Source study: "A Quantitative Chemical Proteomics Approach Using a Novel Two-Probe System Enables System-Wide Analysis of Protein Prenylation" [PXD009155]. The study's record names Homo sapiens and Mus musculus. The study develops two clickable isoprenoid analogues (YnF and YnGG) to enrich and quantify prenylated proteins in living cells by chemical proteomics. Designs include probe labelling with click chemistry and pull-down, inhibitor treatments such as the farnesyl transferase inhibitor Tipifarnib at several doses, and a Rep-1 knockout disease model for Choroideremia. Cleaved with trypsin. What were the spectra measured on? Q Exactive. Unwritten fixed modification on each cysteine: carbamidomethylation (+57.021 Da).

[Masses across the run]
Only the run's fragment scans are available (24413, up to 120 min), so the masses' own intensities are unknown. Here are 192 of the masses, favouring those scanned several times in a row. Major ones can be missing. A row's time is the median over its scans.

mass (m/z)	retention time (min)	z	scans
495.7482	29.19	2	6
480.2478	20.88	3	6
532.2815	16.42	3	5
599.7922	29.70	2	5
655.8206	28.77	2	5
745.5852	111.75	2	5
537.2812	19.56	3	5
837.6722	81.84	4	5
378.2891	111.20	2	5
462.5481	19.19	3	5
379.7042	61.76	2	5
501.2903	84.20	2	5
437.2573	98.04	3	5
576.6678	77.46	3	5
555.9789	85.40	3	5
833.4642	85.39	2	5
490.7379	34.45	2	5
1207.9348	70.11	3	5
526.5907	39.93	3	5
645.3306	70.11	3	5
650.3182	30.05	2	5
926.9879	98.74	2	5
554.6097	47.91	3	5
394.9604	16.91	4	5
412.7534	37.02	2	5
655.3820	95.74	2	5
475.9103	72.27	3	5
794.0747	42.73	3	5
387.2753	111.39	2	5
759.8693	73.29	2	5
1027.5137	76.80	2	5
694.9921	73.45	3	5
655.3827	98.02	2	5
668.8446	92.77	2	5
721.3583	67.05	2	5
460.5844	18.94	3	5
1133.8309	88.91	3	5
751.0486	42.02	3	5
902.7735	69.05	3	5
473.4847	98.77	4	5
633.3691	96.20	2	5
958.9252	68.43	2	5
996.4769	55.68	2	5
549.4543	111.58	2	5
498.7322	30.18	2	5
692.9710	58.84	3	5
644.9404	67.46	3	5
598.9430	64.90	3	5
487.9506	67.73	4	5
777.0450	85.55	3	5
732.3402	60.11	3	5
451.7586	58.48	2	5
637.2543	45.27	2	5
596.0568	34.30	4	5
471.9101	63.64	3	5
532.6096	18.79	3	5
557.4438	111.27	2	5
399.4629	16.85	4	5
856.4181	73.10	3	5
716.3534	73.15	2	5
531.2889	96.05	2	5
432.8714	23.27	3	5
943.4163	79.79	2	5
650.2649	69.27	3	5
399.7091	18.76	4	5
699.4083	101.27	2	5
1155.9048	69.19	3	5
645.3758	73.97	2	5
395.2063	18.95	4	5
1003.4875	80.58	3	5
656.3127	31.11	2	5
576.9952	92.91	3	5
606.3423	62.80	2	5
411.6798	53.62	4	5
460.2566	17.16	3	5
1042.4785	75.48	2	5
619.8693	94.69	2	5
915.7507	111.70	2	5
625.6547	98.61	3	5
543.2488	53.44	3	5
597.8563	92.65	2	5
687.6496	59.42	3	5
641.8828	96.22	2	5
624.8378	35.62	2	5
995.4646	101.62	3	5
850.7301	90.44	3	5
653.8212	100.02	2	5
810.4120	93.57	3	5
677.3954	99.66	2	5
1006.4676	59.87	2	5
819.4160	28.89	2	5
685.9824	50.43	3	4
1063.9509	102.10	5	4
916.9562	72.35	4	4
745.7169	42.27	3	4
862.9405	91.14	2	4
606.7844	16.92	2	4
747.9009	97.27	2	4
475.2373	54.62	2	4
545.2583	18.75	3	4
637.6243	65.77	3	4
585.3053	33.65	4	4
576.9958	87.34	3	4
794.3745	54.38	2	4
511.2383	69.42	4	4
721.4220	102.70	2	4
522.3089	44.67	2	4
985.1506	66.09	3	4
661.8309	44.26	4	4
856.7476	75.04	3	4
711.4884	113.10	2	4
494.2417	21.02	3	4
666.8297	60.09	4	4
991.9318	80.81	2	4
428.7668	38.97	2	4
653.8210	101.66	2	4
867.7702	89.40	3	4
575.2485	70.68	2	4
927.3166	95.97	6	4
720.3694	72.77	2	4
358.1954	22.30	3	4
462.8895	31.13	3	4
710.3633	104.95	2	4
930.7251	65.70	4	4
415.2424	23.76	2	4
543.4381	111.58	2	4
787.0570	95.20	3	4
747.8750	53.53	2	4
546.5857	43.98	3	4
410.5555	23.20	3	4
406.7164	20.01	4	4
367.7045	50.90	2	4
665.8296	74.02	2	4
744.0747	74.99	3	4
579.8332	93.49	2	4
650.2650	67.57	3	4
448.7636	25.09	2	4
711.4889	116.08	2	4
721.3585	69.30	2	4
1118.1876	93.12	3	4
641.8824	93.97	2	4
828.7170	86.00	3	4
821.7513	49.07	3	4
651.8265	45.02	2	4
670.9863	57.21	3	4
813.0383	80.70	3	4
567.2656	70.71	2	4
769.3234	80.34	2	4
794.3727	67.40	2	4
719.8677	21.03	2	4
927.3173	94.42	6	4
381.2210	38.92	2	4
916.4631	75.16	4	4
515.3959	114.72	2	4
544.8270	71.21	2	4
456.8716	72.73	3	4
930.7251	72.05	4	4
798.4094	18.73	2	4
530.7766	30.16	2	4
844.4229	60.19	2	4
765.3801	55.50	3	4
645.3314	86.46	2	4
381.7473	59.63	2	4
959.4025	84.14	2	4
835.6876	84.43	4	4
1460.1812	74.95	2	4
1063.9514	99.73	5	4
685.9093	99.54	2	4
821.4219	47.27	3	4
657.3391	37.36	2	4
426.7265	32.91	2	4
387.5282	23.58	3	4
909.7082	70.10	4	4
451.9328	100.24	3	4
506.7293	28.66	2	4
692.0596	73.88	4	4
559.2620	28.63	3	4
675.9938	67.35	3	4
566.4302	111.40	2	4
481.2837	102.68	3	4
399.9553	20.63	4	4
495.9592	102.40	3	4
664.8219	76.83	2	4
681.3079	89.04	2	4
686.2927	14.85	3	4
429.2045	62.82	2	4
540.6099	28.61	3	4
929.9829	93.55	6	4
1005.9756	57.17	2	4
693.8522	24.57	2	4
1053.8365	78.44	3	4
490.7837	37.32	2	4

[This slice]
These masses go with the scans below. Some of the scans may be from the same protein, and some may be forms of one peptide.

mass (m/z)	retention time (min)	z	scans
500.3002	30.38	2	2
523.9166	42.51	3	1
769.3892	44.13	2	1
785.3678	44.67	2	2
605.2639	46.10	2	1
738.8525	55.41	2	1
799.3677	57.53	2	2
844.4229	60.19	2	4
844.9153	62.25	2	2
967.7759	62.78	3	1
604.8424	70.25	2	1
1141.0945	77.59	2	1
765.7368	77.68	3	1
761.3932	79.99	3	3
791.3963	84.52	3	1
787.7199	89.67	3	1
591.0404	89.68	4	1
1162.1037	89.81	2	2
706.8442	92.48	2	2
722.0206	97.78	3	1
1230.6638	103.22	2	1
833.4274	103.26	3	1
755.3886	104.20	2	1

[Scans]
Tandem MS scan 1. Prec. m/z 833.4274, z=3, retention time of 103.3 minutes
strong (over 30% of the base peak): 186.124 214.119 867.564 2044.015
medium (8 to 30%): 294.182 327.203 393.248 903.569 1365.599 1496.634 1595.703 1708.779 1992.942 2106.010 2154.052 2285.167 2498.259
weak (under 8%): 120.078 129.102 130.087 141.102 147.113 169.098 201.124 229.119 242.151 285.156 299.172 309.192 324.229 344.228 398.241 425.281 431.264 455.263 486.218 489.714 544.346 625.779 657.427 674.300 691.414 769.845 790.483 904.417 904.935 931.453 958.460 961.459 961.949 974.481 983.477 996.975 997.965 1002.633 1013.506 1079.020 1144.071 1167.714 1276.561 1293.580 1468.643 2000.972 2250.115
Sequences that fit:
1. NVLQPSSVDSQTAMVLVNAIVFK with a calcium ion in place of two protons (+37.947 Da); the site is not settled - 90%
From: Ovalbumin (SERPINB14, P01012, Gallus gallus), a common contaminant
Labelled peaks:
  147.11 y1
  294.18 y2
  393.25 y3
  691.41 y6
  790.48 y7
  903.57 y8
  1002.63 y9
  2044.02 y19
  2285.17 y21
  214.12 b2
  327.20 b3
  455.26 b4
  1365.60 b13
  1496.63 b14
  1595.70 b15
  1708.78 b16
  1992.94 b19
  2106.01 b20
  129.10 y1-H2O
  130.09 y1-NH3
  1013.51 y19-H2O++
  2154.05 y20-H2O
  309.19 b3-H2O
  1276.56 b12-H2O
  186.12 a2
  1468.64 a14
  2498.26 parent
  242.15 LQ internal
  285.16 VNA internal
  299.17 NAI internal
  398.24 LVNA internal
  431.26 AIVF internal

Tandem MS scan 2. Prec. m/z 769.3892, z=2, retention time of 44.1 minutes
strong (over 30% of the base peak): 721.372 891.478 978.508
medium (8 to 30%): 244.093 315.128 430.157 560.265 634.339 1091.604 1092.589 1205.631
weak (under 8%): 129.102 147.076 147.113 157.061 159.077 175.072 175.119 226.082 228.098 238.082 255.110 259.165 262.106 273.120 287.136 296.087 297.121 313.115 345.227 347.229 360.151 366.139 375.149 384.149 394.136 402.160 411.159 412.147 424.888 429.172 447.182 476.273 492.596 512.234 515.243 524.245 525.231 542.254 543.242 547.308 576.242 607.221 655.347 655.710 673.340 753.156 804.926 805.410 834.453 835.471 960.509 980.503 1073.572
Sequences that fit:
1. SSSANLSGISSAESLK - 99%
From: Ovalbumin (SERPINB14, P01012, Gallus gallus), a common contaminant
Labelled peaks:
  147.11 y1
  347.23 y3
  476.27 y4
  547.31 y5
  634.34 y6
  721.37 y7
  834.45 y8
  891.48 y9
  978.51 y10
  1091.60 y11
  1205.63 y12
  175.07 b2
  262.11 b3
  447.18 b5
  560.27 b6
  129.10 y1-H2O
  960.51 y10-H2O
  1073.57 y11-H2O
  673.34 y14-H2O++
  157.06 b2-H2O
  244.09 b3-H2O
  315.13 b4-H2O
  429.17 b5-H2O
  430.16 b5-NH3
  542.25 b6-H2O
  543.24 b6-NH3
  147.08 a2
  159.08 SA internal
  255.11 SAN-H2O internal
  273.12 SAN internal
  360.15 SSAN internal
  375.15 SSAE internal

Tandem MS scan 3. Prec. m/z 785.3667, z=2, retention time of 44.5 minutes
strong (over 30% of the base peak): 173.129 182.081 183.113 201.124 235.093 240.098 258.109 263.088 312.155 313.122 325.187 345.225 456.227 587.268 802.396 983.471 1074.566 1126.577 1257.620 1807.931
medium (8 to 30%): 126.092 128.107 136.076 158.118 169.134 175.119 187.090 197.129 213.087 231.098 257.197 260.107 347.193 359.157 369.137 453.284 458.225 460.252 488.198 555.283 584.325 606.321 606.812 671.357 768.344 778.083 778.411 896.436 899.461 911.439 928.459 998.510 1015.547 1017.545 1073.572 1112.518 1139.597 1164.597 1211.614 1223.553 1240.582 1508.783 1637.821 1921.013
Sequences that fit:
1. VTEQESKPVQMMY - 99%
From: Ovalbumin (SERPINB14, P01012, Gallus gallus), a common contaminant
Labelled peaks:
  182.08 y1
  313.12 y2
  768.34 y6
  896.44 y7
  983.47 y8
  1112.52 y9
  1240.58 y10
  201.12 b2
  458.23 b4
  587.27 b5
  802.40 b7
  998.51 b9
  1126.58 b10
  1257.62 b11
  1223.55 y10-NH3
  183.11 b2-H2O
  312.16 b3-H2O
  555.28 b10-NH3++
  173.13 a2
  169.13 PV-CO internal
  197.13 PV internal
  213.09 TE-H2O internal
  231.10 TE internal
  235.09 MM-CO internal
  240.10 EQ-H2O internal
  258.11 EQ internal
  260.11 QM internal
  263.09 MM internal
  325.19 PVQ internal
  359.16 TEQ internal
  453.28 KPVQ internal
  456.23 PVQM internal
  488.20 TEQE internal
  136.08 imm Y

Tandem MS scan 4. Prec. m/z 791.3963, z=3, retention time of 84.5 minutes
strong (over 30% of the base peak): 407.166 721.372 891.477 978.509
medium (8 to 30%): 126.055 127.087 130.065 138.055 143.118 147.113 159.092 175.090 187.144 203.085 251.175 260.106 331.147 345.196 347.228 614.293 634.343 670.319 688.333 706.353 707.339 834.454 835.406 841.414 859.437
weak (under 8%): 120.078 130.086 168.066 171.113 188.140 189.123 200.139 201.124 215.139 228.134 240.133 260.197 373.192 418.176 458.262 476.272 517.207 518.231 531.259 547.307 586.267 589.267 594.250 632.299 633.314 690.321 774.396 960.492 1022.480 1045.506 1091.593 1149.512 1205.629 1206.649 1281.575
Against scan 2, the neutral mass is about 834.40 Da heavier. Shared peaks include that scan's y5, y6, y7, y8, y9, y10, y11 and y12. Moved by the same mass: scan 2's b5 to 1281.58 (b13 here).
Sequences that fit:
1. AMGITDVFSSSANLSGISSAESLK - 99%
From: Ovalbumin (SERPINB14, P01012, Gallus gallus), a common contaminant
Labelled peaks:
  147.11 y1
  260.20 y2
  347.23 y3
  476.27 y4
  547.31 y5
  634.34 y6
  721.37 y7
  834.45 y8
  891.48 y9
  978.51 y10
  1091.59 y11
  1205.63 y12
  203.09 b2
  260.11 b3
  373.19 b4
  589.27 b6
  688.33 b7
  835.41 b8
  1281.58 b13
  130.09 y1-NH3
  458.26 y4-H2O
  960.49 y10-H2O
  670.32 b7-H2O
  175.09 a2
  345.20 a4
  143.12 GI-CO internal
  171.11 GI internal
  187.14 IT-CO internal
  200.14 NL-CO internal
  201.12 LS internal
  215.14 IT internal
  228.13 NL internal

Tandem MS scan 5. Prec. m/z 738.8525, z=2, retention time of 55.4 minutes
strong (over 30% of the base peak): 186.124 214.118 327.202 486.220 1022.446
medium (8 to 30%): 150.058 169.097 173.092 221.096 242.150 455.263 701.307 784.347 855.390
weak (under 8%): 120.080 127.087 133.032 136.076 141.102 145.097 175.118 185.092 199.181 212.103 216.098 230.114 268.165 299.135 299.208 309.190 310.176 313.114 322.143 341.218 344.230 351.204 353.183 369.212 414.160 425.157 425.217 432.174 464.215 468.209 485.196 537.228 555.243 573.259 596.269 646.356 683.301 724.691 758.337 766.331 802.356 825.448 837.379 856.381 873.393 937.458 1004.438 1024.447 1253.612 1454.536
Relative to scan 1, the neutral mass is about 1021.57 Da lighter. The peaks in common include that scan's b2, b3 and b4. Shifted by that mass: scan 1's y19 to 1022.45 (y10 here).
Sequences that fit:
1. NVLQPSSVDSQTAM - 99%
From: Ovalbumin (SERPINB14, P01012, Gallus gallus), a common contaminant
Labelled peaks:
  150.06 y1
  221.10 y2
  322.14 y3
  1022.45 y10
  214.12 b2
  327.20 b3
  455.26 b4
  825.45 b8
  1004.44 y10-H2O
  309.19 b3-H2O
  310.18 b3-NH3
  186.12 a2
  299.21 a3
  145.10 TA-CO internal
  173.09 TA internal
  185.09 PS internal
  212.10 QT-H2O internal
  216.10 SQ internal
  230.11 QT internal
  242.15 LQ internal
  341.22 VLQ internal
  432.17 DSQT internal
  486.22 PSSVD internal

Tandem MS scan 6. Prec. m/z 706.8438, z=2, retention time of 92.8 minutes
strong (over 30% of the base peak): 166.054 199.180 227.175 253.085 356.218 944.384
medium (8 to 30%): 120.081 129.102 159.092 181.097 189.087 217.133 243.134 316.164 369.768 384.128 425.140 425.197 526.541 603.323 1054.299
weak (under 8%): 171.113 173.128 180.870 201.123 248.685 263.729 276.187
Sequences that fit:
1. ILELPFASGTMSM[Oxidation] - 99%
From: Ovalbumin (SERPINB14, P01012, Gallus gallus), a common contaminant
Labelled peaks:
  166.05 y1
  253.09 y2
  384.13 y3
  944.38 y9
  227.18 b2
  356.22 b3
  189.09 y2-CH4SO
  199.18 a2
  243.13 LE internal
  316.16 PFA internal
  120.08 imm F

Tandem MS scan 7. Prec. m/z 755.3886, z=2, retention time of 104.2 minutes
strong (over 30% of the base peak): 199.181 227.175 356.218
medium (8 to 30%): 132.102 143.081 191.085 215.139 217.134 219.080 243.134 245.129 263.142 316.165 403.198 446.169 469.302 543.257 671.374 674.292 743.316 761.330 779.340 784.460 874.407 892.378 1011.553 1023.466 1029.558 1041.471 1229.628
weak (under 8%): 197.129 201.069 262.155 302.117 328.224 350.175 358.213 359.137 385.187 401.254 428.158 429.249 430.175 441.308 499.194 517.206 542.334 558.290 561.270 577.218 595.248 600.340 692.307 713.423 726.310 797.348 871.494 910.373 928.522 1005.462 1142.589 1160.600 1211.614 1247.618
Against scan 6, the neutral mass is about 97.09 Da heavier. The peaks in common include scan 6's b2 and b3. Moved by the same mass: that scan's y1 to 263.14 (y2 here), y2 to 350.18 (y3 here), y9 to 1041.47 (y10 here).
Sequences that fit:
1. ILELPFASGTMSML - 99%
From: Ovalbumin (SERPINB14, P01012, Gallus gallus), a common contaminant
Labelled peaks:
  132.10 y1
  263.14 y2
  350.18 y3
  726.31 y7
  797.35 y8
  1041.47 y10
  227.18 b2
  356.22 b3
  469.30 b4
  713.42 b6
  784.46 b7
  871.49 b8
  928.52 b9
  1029.56 b10
  1160.60 b11
  779.34 y8-H2O
  1023.47 y10-H2O
  1011.55 b10-H2O
  1142.59 b11-H2O
  1229.63 b12-H2O
  199.18 a2
  328.22 a3
  441.31 a4
  191.09 MS-CO internal
  201.07 MS-H2O internal
  215.14 LE-CO internal
  217.13 PF-CO internal
  219.08 MS internal
  243.13 LE internal
  245.13 PF internal
  316.17 PFA internal
  358.21 LPF internal
  403.20 PFAS internal
  429.25 LPFA internal
  561.27 PFASGT internal

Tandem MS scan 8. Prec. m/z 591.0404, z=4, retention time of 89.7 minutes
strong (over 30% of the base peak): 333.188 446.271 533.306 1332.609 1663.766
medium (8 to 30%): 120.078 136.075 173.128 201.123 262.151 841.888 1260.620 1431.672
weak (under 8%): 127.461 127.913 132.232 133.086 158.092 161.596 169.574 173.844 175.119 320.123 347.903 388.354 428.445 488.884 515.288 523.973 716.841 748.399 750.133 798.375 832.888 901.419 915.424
Sequences that fit:
1. DILNQITKPNDVYS[Phospho]FSLASR - 50%
2. DILNQIT[Phospho]KPNDVYSFSLASR - 20%
3. DILNQITKPNDVY[Phospho]SFSLASR - 15%
The peaks do not settle the modification site.
From: Ovalbumin (SERPINB14, P01012, Gallus gallus), a common contaminant
Labelled peaks (first sequence):
  175.12 y1
  262.15 y2
  333.19 y3
  446.27 y4
  533.31 y5
  832.89 y14++
  158.09 y1-NH3
  1663.77 b14-H2O
  201.12 a2
  136.08 imm Y

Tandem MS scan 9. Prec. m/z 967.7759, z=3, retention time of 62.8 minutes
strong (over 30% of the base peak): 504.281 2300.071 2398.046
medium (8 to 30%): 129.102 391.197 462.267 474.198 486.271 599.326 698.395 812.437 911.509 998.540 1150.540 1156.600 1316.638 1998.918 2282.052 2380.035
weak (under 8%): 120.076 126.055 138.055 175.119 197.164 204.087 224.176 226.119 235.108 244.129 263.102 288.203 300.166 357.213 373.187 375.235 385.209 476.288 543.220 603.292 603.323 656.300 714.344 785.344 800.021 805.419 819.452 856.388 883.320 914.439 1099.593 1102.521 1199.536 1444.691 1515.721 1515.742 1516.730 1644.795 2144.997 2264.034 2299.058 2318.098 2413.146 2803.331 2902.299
Sequences that fit:
1. FDKLPGFGDS[Phospho]IEAQCGTSVNVHSSLR - 90%
From: Ovalbumin (SERPINB14, P01012, Gallus gallus), a common contaminant
Labelled peaks:
  175.12 y1
  288.20 y2
  375.24 y3
  462.27 y4
  599.33 y5
  300.17 y5++
  698.40 y6
  812.44 y7
  911.51 y8
  998.54 y9
  1099.59 y10
  1156.60 y11
  1316.64 y12
  1444.69 y13
  1515.74 y14
  2398.05 y22
  1199.54 y22++
  263.10 b2
  391.20 b3
  504.28 b4
  805.42 b7
  714.34 y13-NH3++
  1998.92 y19-H3PO4
  2300.07 y22-H3PO4
  2380.04 y22-H2O
  1150.54 y22-H3PO4++
  2413.15 y23-H3PO4
  373.19 b3-H2O
  486.27 b4-H2O
  244.13 b4-NH3++
  235.11 a2
  476.29 a4
  357.21 DKL internal
  474.20 PGFGD internal

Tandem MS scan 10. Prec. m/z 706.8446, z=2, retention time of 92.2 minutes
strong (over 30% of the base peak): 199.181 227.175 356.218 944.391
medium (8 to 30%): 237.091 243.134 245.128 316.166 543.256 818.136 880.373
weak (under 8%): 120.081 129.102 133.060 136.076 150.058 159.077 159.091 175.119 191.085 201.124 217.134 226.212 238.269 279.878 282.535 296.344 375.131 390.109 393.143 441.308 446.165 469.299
Same precursor as scan 6. A modification may sit on another residue here, which would move the fragments between the two sites. Shared peaks include that scan's b2, b3 and y9.
Sequences that fit:
1. ILELPFASGTM[Oxidation]SM - 65%
From: Ovalbumin (SERPINB14, P01012, Gallus gallus), a common contaminant, if the peptide is right
Labelled peaks:
  150.06 y1
  237.09 y2
  944.39 y9
  227.18 b2
  356.22 b3
  469.30 b4
  199.18 a2
  441.31 a4
  159.08 AS internal
  217.13 PF-CO internal
  243.13 LE internal
  245.13 PF internal
  316.17 PFA internal
  393.14 SGTM[Oxidation] internal
  120.08 imm F

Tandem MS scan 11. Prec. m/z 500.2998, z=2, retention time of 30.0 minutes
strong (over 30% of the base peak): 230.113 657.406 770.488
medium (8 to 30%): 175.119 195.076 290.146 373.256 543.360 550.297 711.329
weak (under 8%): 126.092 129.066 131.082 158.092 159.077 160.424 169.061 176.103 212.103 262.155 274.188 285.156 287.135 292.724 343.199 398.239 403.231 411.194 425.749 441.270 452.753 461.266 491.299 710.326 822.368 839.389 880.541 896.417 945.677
Sequences that fit:
1. TQINK[Acetyl]VVR - 90%
From: Ovalbumin (SERPINB14, P01012, Gallus gallus), a common contaminant
Labelled peaks:
  175.12 y1
  274.19 y2
  373.26 y3
  543.36 y4
  657.41 y5
  770.49 y6
  230.11 b2
  343.20 b3
  158.09 y1-NH3
  212.10 b2-H2O
  491.30 parent-H2O++
  285.16 NK[Acetyl] internal
  398.24 INK[Acetyl] internal
  126.09 imm K(ac)-NH3

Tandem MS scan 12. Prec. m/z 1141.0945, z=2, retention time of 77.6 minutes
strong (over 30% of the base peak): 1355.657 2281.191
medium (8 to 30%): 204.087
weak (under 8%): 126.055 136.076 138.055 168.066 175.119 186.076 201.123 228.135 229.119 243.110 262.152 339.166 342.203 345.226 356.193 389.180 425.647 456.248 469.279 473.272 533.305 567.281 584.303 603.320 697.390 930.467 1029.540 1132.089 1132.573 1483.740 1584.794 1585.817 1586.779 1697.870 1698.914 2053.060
Sequences that fit:
1. DILNQITKPNDVYSFSLASR - 99%
From: Ovalbumin (SERPINB14, P01012, Gallus gallus), a common contaminant
Labelled peaks:
  175.12 y1
  262.15 y2
  533.31 y5
  930.47 y8
  1029.54 y9
  1355.66 y12
  1483.74 y13
  1584.79 y14
  1697.87 y15
  2053.06 y18
  229.12 b2
  342.20 b3
  456.25 b4
  584.30 b5
  697.39 b6
  567.28 b5-NH3
  201.12 a2
  1132.09 parent-H2O++
  1132.57 parent-NH3++
  2281.19 parent
  228.14 LN internal
  243.11 NQ internal
  356.19 LNQ internal
  469.28 ILNQ internal
  136.08 imm Y

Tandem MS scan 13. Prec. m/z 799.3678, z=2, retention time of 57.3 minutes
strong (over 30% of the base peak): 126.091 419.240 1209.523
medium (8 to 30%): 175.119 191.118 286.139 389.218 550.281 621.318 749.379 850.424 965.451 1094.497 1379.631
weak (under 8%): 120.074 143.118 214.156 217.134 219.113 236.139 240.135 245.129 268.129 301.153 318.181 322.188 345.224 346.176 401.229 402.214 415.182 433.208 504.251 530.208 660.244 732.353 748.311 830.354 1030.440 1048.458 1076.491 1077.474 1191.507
Sequences that fit:
1. AFK[Acetyl]DEDTQAMPFR - 90%
From: Ovalbumin (SERPINB14, P01012, Gallus gallus), a common contaminant
Labelled peaks:
  175.12 y1
  322.19 y2
  419.24 y3
  550.28 y4
  621.32 y5
  749.38 y6
  850.42 y7
  965.45 y8
  1094.50 y9
  1209.52 y10
  1379.63 y11
  219.11 b2
  389.22 b3
  748.31 b6
  1048.46 b9
  401.23 y3-H2O
  402.21 y3-NH3
  732.35 y6-NH3
  1076.49 y9-H2O
  1077.47 y9-NH3
  1191.51 y10-H2O
  1030.44 b9-H2O
  191.12 a2
  217.13 PF-CO internal
  245.13 PF internal
  286.14 K[Acetyl]D internal
  301.15 TQA internal
  318.18 FK[Acetyl] internal
  415.18 K[Acetyl]DE internal
  433.21 FK[Acetyl]D internal
  530.21 K[Acetyl]DED internal
  126.09 imm K(ac)-NH3
  143.12 imm K(ac)

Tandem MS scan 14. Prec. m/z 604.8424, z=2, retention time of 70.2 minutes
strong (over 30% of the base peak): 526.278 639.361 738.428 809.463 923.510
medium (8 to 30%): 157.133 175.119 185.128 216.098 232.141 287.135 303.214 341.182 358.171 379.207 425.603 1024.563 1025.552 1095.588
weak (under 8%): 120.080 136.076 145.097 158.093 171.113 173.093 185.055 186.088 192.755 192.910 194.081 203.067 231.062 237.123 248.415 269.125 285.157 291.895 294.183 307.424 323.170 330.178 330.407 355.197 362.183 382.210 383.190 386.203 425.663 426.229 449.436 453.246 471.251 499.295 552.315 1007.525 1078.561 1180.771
Sequences that fit:
1. IATNAVLFFGR - 99%
From: Ovalbumin (SERPINB14, P01012, Gallus gallus), a common contaminant
Labelled peaks:
  175.12 y1
  232.14 y2
  379.21 y3
  526.28 y4
  639.36 y5
  738.43 y6
  809.46 y7
  923.51 y8
  1024.56 y9
  1095.59 y10
  185.13 b2
  471.25 b5
  158.09 y1-NH3
  362.18 y3-NH3
  1007.53 y9-NH3
  1078.56 y10-NH3
  382.21 b4-H2O
  383.19 b4-NH3
  453.25 b5-H2O
  552.32 b6-H2O
  157.13 a2
  145.10 AT-CO internal
  171.11 AV internal
  173.09 AT internal
  186.09 NA internal
  216.10 TN internal
  269.13 ATN-H2O internal
  285.16 NAV internal
  287.14 ATN internal
  358.17 ATNA internal
  386.20 TNAV internal
  120.08 imm F

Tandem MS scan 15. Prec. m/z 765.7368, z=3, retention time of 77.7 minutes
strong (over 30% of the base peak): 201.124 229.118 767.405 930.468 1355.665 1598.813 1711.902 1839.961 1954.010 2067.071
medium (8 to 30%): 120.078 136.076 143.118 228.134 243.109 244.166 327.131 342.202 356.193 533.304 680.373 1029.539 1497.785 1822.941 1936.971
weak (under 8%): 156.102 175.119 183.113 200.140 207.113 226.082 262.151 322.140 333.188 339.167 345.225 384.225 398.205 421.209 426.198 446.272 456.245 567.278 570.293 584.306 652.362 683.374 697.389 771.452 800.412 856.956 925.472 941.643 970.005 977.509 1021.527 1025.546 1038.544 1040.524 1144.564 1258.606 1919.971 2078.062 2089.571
Compared with scan 12, this peptide measures about 14.01 Da heavier. Shared peaks include scan 12's b5, b6, y1, y2, y5, y8, y9 and y12. Shifted by that mass: scan 12's y14 to 1598.81, y15 to 1711.90, y18 to 2067.07.
Sequences that fit:
1. DILNQITK[Methyl]PNDVYSFSLASR - 90%
From: Ovalbumin (SERPINB14, P01012, Gallus gallus), a common contaminant
Labelled peaks:
  175.12 y1
  262.15 y2
  333.19 y3
  446.27 y4
  533.30 y5
  680.37 y6
  767.41 y7
  930.47 y8
  1029.54 y9
  1144.56 y10
  1258.61 y11
  1355.67 y12
  1598.81 y14
  1711.90 y15
  1839.96 y16
  1954.01 y17
  977.51 y17++
  2067.07 y18
  229.12 b2
  342.20 b3
  456.25 b4
  584.31 b5
  697.39 b6
  683.37 b12++
  925.47 b16++
  1822.94 y16-NH3
  1936.97 y17-NH3
  567.28 b5-NH3
  201.12 a2
  200.14 LN-CO internal
  228.13 LN internal
  243.11 NQ internal
  244.17 TK[Methyl] internal
  322.14 SFS internal
  327.13 PND internal
  356.19 LNQ internal
  426.20 PNDV internal
  136.08 imm Y

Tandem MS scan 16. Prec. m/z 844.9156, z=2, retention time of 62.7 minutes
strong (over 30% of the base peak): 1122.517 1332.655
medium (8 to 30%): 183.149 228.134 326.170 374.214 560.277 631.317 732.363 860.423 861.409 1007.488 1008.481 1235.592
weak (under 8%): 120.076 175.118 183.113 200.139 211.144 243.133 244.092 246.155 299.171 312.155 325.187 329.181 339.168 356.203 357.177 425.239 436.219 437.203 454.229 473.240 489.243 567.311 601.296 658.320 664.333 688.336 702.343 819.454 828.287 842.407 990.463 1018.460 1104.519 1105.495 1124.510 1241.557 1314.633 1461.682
Sequences that fit:
1. GGLEPIN[Deamidated]FQTAADQAR - 95%
From: Ovalbumin (SERPINB14, P01012, Gallus gallus), a common contaminant
Labelled peaks:
  175.12 y1
  246.16 y2
  374.21 y3
  489.24 y4
  560.28 y5
  631.32 y6
  732.36 y7
  860.42 y8
  1007.49 y9
  1122.52 y10
  1235.59 y11
  1332.66 y12
  228.13 b3
  357.18 b4
  454.23 b5
  567.31 b6
  356.20 y3-H2O
  842.41 y8-H2O
  990.46 y9-NH3
  1105.50 y10-NH3
  1314.63 y12-H2O
  658.32 y12-NH3++
  339.17 b4-H2O
  436.22 b5-H2O
  664.33 b7-H2O
  200.14 a3
  329.18 a4
  183.15 PI-CO internal
  211.14 PI internal
  243.13 LE internal
  244.09 DQ internal
  326.17 PIN[Deamidated] internal
  473.24 PIN[Deamidated]F internal
  601.30 PIN[Deamidated]FQ internal
  702.34 PIN[Deamidated]FQT internal

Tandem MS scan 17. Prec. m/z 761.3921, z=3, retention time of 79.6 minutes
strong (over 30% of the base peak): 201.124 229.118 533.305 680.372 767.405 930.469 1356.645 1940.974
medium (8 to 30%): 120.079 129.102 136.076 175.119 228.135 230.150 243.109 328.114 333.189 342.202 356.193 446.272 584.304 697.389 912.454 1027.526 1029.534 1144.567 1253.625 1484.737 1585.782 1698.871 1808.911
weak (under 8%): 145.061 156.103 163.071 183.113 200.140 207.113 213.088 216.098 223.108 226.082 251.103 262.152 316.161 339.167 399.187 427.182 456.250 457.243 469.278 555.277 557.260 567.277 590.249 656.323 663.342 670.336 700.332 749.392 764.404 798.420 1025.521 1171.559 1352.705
Against scan 12, this peptide measures about 0.98 Da heavier. Recurring here: scan 12's b4, b5, b6, y1, y2, y5, y8 and y9. Shifted by that mass: scan 12's y12 to 1356.65, y13 to 1484.74, y14 to 1585.78, y15 to 1698.87.
Sequences that fit:
1. DILNQITKPN[Deamidated]DVYSFSLASR - 95%
From: Ovalbumin (SERPINB14, P01012, Gallus gallus), a common contaminant
Labelled peaks:
  175.12 y1
  262.15 y2
  333.19 y3
  446.27 y4
  533.31 y5
  680.37 y6
  767.41 y7
  930.47 y8
  1029.53 y9
  1144.57 y10
  1356.65 y12
  1484.74 y13
  1585.78 y14
  1698.87 y15
  1940.97 y17
  1027.53 y18++
  229.12 b2
  342.20 b3
  456.25 b4
  584.30 b5
  697.39 b6
  1352.71 b12
  316.16 y3-NH3
  663.34 y6-NH3
  749.39 y7-H2O
  912.45 y8-H2O
  1808.91 y16-H2O
  567.28 b5-NH3
  201.12 a2
  200.14 LN-CO internal
  213.09 PN[Deamidated] internal
  223.11 YS-CO internal
  228.14 LN internal
  230.15 TK internal
  243.11 NQ internal
  251.10 YS internal
  328.11 PN[Deamidated]D internal
  356.19 LNQ internal
  427.18 PN[Deamidated]DV internal
  457.24 NQIT internal
  469.28 ILNQ internal
  590.25 PN[Deamidated]DVY internal
  120.08 imm F
  136.08 imm Y

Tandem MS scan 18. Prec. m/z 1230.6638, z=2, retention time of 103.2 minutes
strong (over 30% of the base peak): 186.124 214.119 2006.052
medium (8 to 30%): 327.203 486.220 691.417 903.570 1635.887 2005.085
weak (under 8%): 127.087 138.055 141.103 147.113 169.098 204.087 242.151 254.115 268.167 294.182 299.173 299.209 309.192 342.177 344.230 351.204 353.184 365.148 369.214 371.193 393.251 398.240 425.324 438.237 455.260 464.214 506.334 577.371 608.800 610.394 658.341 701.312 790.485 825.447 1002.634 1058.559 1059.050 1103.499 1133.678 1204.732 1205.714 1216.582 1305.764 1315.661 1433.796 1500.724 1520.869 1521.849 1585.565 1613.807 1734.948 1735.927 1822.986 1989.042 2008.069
Relative to scan 1, the neutral mass is about 37.95 Da lighter. The peaks in common include that scan's b4, y1, y2, y3, y6, y7, y8 and y9. Moved by the same mass: scan 1's y19 to 2006.05.
Sequences that fit:
1. NVLQPSSVDSQTAMVLVNAIVFK - 99%
From: Ovalbumin (SERPINB14, P01012, Gallus gallus), a common contaminant
Labelled peaks:
  147.11 y1
  294.18 y2
  393.25 y3
  506.33 y4
  577.37 y5
  691.42 y6
  790.49 y7
  903.57 y8
  1002.63 y9
  1133.68 y10
  1305.76 y12
  1520.87 y14
  1635.89 y15
  1734.95 y16
  2006.05 y19
  214.12 b2
  327.20 b3
  455.26 b4
  825.45 b8
  1989.04 y19-NH3
  1058.56 y20-H2O++
  1059.05 y20-NH3++
  309.19 b3-H2O
  438.24 b4-NH3
  186.12 a2
  299.21 a3
  242.15 LQ internal
  299.17 NAI internal
  371.19 PSSV internal
  398.24 LVNA internal
  486.22 PSSVD internal

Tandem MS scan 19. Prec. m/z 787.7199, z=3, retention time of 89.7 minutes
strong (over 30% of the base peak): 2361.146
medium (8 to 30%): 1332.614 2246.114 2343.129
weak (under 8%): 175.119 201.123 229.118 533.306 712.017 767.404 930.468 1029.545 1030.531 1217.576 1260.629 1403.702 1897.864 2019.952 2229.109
Relative to scan 12, the neutral mass is about 79.96 Da heavier. The peaks in common include that scan's b2, y1, y5, y8 and y9.
Sequences that fit:
1. DILNQIT[Phospho]KPNDVYSFSLASR - 80%
From: Ovalbumin (SERPINB14, P01012, Gallus gallus), a common contaminant, if the peptide is right
Labelled peaks:
  175.12 y1
  533.31 y5
  767.40 y7
  930.47 y8
  1029.55 y9
  2019.95 y17
  2246.11 y19
  229.12 b2
  1217.58 b10
  1332.61 b11
  2229.11 y19-NH3
  1897.86 b16-H2O
  201.12 a2
  2361.15 parent

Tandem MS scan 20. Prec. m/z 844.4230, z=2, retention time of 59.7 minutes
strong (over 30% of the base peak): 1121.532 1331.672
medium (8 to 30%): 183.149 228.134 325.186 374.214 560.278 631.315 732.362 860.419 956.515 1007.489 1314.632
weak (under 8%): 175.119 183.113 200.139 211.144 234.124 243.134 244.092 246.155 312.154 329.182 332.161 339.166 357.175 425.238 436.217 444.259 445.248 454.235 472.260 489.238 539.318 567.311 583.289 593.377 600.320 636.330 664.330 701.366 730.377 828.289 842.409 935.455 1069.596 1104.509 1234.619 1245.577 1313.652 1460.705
Relative to scan 16, this peptide measures about 0.99 Da lighter. Recurring here: that scan's y2, y3, y4, y5, y6, y7, y8 and y9. Moved by the same mass: that scan's y10 to 1121.53, y11 to 1234.62, y12 to 1331.67.
Sequences that fit:
1. GGLEPINFQTAADQAR - 99%
From: Ovalbumin (SERPINB14, P01012, Gallus gallus), a common contaminant
Labelled peaks:
  175.12 y1
  246.16 y2
  374.21 y3
  489.24 y4
  560.28 y5
  631.32 y6
  732.36 y7
  860.42 y8
  1007.49 y9
  1121.53 y10
  1234.62 y11
  1331.67 y12
  1460.71 y13
  228.13 b3
  357.18 b4
  567.31 b6
  1314.63 b13
  842.41 y8-H2O
  1104.51 y10-NH3
  1313.65 y12-H2O
  339.17 b4-H2O
  436.22 b5-H2O
  664.33 b7-NH3
  200.14 a3
  329.18 a4
  539.32 a6
  183.15 PI-CO internal
  211.14 PI internal
  243.13 LE internal
  244.09 DQ internal
  325.19 PIN internal

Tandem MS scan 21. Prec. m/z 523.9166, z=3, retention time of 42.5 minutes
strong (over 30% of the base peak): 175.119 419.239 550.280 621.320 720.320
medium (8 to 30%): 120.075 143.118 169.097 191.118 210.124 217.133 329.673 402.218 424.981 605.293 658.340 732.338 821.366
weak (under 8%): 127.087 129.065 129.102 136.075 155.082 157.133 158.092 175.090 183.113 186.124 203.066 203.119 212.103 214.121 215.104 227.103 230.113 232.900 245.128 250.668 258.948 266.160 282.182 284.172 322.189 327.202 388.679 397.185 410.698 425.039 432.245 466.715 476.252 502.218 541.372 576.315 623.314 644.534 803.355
Against scan 13, the neutral mass is about 27.99 Da lighter. The peaks in common include that scan's y1, y2, y3, y4 and y5. Shifted by that mass: scan 13's b6 to 720.32.
Sequences that fit:
1. AFK[Methyl]DEDTQAMPFR - 60%
2. AFKD[Methyl]EDTQAMPFR - 25%
The peaks do not settle the modification site.
From: Ovalbumin (SERPINB14, P01012, Gallus gallus), a common contaminant
Labelled peaks (first sequence):
  175.12 y1
  322.19 y2
  419.24 y3
  210.12 y3++
  550.28 y4
  621.32 y5
  476.25 b4
  605.29 b5
  720.32 b6
  821.37 b7
  158.09 y1-NH3
  402.22 y3-NH3
  732.34 y6-NH3
  230.11 b4-NH3++
  803.36 b7-H2O
  502.22 b9-NH3++
  191.12 a2
  217.13 PF-CO internal
  245.13 PF internal

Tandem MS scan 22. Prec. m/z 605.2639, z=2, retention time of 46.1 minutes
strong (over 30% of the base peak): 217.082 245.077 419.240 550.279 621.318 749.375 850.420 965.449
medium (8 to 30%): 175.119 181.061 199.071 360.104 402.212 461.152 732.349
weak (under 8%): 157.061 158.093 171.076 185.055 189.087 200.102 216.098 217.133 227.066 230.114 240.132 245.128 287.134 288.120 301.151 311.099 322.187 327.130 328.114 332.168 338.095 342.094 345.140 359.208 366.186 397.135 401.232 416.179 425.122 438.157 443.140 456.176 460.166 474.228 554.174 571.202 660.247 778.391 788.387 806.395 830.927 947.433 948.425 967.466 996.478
Against scan 13, this peptide measures about 388.21 Da lighter. Recurring here: that scan's y1, y2, y3, y4, y5, y6, y7 and y8. Shifted by that mass: that scan's b6 to 360.10 (b3 here), b9 to 660.25 (b6 here).
Sequences that fit:
1. DEDTQAMPFR - 99%
From: Ovalbumin (SERPINB14, P01012, Gallus gallus), a common contaminant
Labelled peaks:
  175.12 y1
  322.19 y2
  419.24 y3
  550.28 y4
  621.32 y5
  749.38 y6
  850.42 y7
  965.45 y8
  245.08 b2
  360.10 b3
  461.15 b4
  660.25 b6
  158.09 y1-NH3
  401.23 y3-H2O
  402.21 y3-NH3
  732.35 y6-NH3
  947.43 y8-H2O
  948.43 y8-NH3
  474.23 y8-H2O++
  227.07 b2-H2O
  342.09 b3-H2O
  443.14 b4-H2O
  571.20 b5-H2O
  217.08 a2
  200.10 QA internal
  217.13 PF-CO internal
  230.11 TQ internal
  245.13 PF internal
  301.15 TQA internal
  327.13 DTQ-H2O internal
  345.14 DTQ internal
  416.18 DTQA internal

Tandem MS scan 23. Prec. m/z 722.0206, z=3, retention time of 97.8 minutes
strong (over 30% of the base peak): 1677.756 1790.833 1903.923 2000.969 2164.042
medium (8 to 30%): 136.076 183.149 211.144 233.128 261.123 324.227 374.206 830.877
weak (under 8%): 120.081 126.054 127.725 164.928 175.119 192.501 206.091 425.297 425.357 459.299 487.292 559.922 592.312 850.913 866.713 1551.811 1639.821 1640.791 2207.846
Sequences that fit:
1. YPILPEY[Phospho]LQCVKELYR - 45%
2. YPILPEYLQCVKELY[Phospho]R - 15%
The peaks do not settle the modification site.
From: Ovalbumin (SERPINB14, P01012, Gallus gallus), a common contaminant, if the peptide is right
Labelled peaks (first sequence):
  175.12 y1
  1677.76 y12
  1790.83 y13
  1903.92 y14
  2000.97 y15
  261.12 b2
  374.21 b3
  487.29 b4
  830.88 y12-NH3++
  233.13 a2
  2164.04 parent
  183.15 PI-CO internal
  211.14 PI internal
  324.23 PIL internal
  136.08 imm Y

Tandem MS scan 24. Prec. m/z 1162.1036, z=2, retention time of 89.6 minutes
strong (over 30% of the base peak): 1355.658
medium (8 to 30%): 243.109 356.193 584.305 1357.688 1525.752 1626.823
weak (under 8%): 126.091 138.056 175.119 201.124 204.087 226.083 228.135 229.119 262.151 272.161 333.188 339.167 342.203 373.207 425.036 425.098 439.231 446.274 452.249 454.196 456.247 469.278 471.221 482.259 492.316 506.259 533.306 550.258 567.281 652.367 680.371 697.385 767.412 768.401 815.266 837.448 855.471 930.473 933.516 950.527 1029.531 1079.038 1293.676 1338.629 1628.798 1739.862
Compared with scan 12, this peptide measures about 42.02 Da heavier. The peaks in common include that scan's b5, b6, y1, y2, y5, y8, y9 and y12. Shifted by that mass: scan 12's y13 to 1525.75, y14 to 1626.82.
Sequences that fit:
1. DILNQITK[Acetyl]PNDVYSFSLASR - 90%
From: Ovalbumin (SERPINB14, P01012, Gallus gallus), a common contaminant
Labelled peaks:
  175.12 y1
  262.15 y2
  333.19 y3
  446.27 y4
  533.31 y5
  680.37 y6
  767.41 y7
  930.47 y8
  1029.53 y9
  1355.66 y12
  1525.75 y13
  1626.82 y14
  229.12 b2
  342.20 b3
  456.25 b4
  584.31 b5
  697.39 b6
  1338.63 y12-NH3
  567.28 b5-NH3
  950.53 b8-H2O
  201.12 a2
  228.14 LN internal
  243.11 NQ internal
  272.16 TK[Acetyl] internal
  356.19 LNQ internal
  469.28 ILNQ internal
  126.09 imm K(ac)-NH3

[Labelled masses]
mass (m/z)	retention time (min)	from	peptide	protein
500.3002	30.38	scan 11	TQINK[Acetyl]VVR	SERPINB14 of Gallus gallus, a contaminant
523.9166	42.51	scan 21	AFK[Methyl]DEDTQAMPFR (site uncertain)	SERPINB14 of Gallus gallus, a contaminant
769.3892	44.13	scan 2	SSSANLSGISSAESLK	SERPINB14 of Gallus gallus, a contaminant
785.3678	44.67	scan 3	VTEQESKPVQMMY	SERPINB14 of Gallus gallus, a contaminant
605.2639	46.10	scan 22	DEDTQAMPFR	SERPINB14 of Gallus gallus, a contaminant
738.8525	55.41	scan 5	NVLQPSSVDSQTAM	SERPINB14 of Gallus gallus, a contaminant
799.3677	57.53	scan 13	AFK[Acetyl]DEDTQAMPFR	SERPINB14 of Gallus gallus, a contaminant
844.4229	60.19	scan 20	GGLEPINFQTAADQAR	SERPINB14 of Gallus gallus, a contaminant
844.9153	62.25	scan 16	GGLEPIN[Deamidated]FQTAADQAR	SERPINB14 of Gallus gallus, a contaminant
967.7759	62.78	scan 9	FDKLPGFGDS[Phospho]IEAQCGTSVNVHSSLR	SERPINB14 of Gallus gallus, a contaminant
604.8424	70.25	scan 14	IATNAVLFFGR	SERPINB14 of Gallus gallus, a contaminant
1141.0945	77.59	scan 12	DILNQITKPNDVYSFSLASR	SERPINB14 of Gallus gallus, a contaminant
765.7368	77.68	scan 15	DILNQITK[Methyl]PNDVYSFSLASR	SERPINB14 of Gallus gallus, a contaminant
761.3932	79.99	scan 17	DILNQITKPN[Deamidated]DVYSFSLASR	SERPINB14 of Gallus gallus, a contaminant
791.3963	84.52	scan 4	AMGITDVFSSSANLSGISSAESLK	SERPINB14 of Gallus gallus, a contaminant
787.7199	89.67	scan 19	DILNQIT[Phospho]KPNDVYSFSLASR (uncertain)	SERPINB14 of Gallus gallus, a contaminant, if the peptide is right
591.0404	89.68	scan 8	DILNQITKPNDVYS[Phospho]FSLASR (site uncertain)	SERPINB14 of Gallus gallus, a contaminant
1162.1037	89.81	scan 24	DILNQITK[Acetyl]PNDVYSFSLASR	SERPINB14 of Gallus gallus, a contaminant
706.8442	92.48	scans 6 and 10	ILELPFASGTMSM[Oxidation]	SERPINB14 of Gallus gallus, a contaminant
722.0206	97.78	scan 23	YPILPEY[Phospho]LQCVKELYR (only a guess)	SERPINB14 of Gallus gallus, a contaminant, if the peptide is right
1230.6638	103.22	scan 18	NVLQPSSVDSQTAMVLVNAIVFK	SERPINB14 of Gallus gallus, a contaminant
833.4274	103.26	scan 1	NVLQPSSVDSQTAMVLVNAIVFK, carrying a calcium ion in place of two protons (+37.947 Da) at an undetermined site	SERPINB14 of Gallus gallus, a contaminant
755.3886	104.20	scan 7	ILELPFASGTMSML	SERPINB14 of Gallus gallus, a contaminant

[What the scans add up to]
- Scans 1, 2, 3, 4, 5, 6, 7, 8, 9, 11, 12, 13, 14, 15, 16, 17, 18, 20, 21, 22 and 24: 14 peptides of Ovalbumin (SERPINB14, P01012, Gallus gallus), a common contaminant. These scans cover residues 52-105, 128-143, 160-182, 188-213, 230-243, 300-323 and 372-382 of its 386 residues. Scans 10, 19 and 23 may belong here too.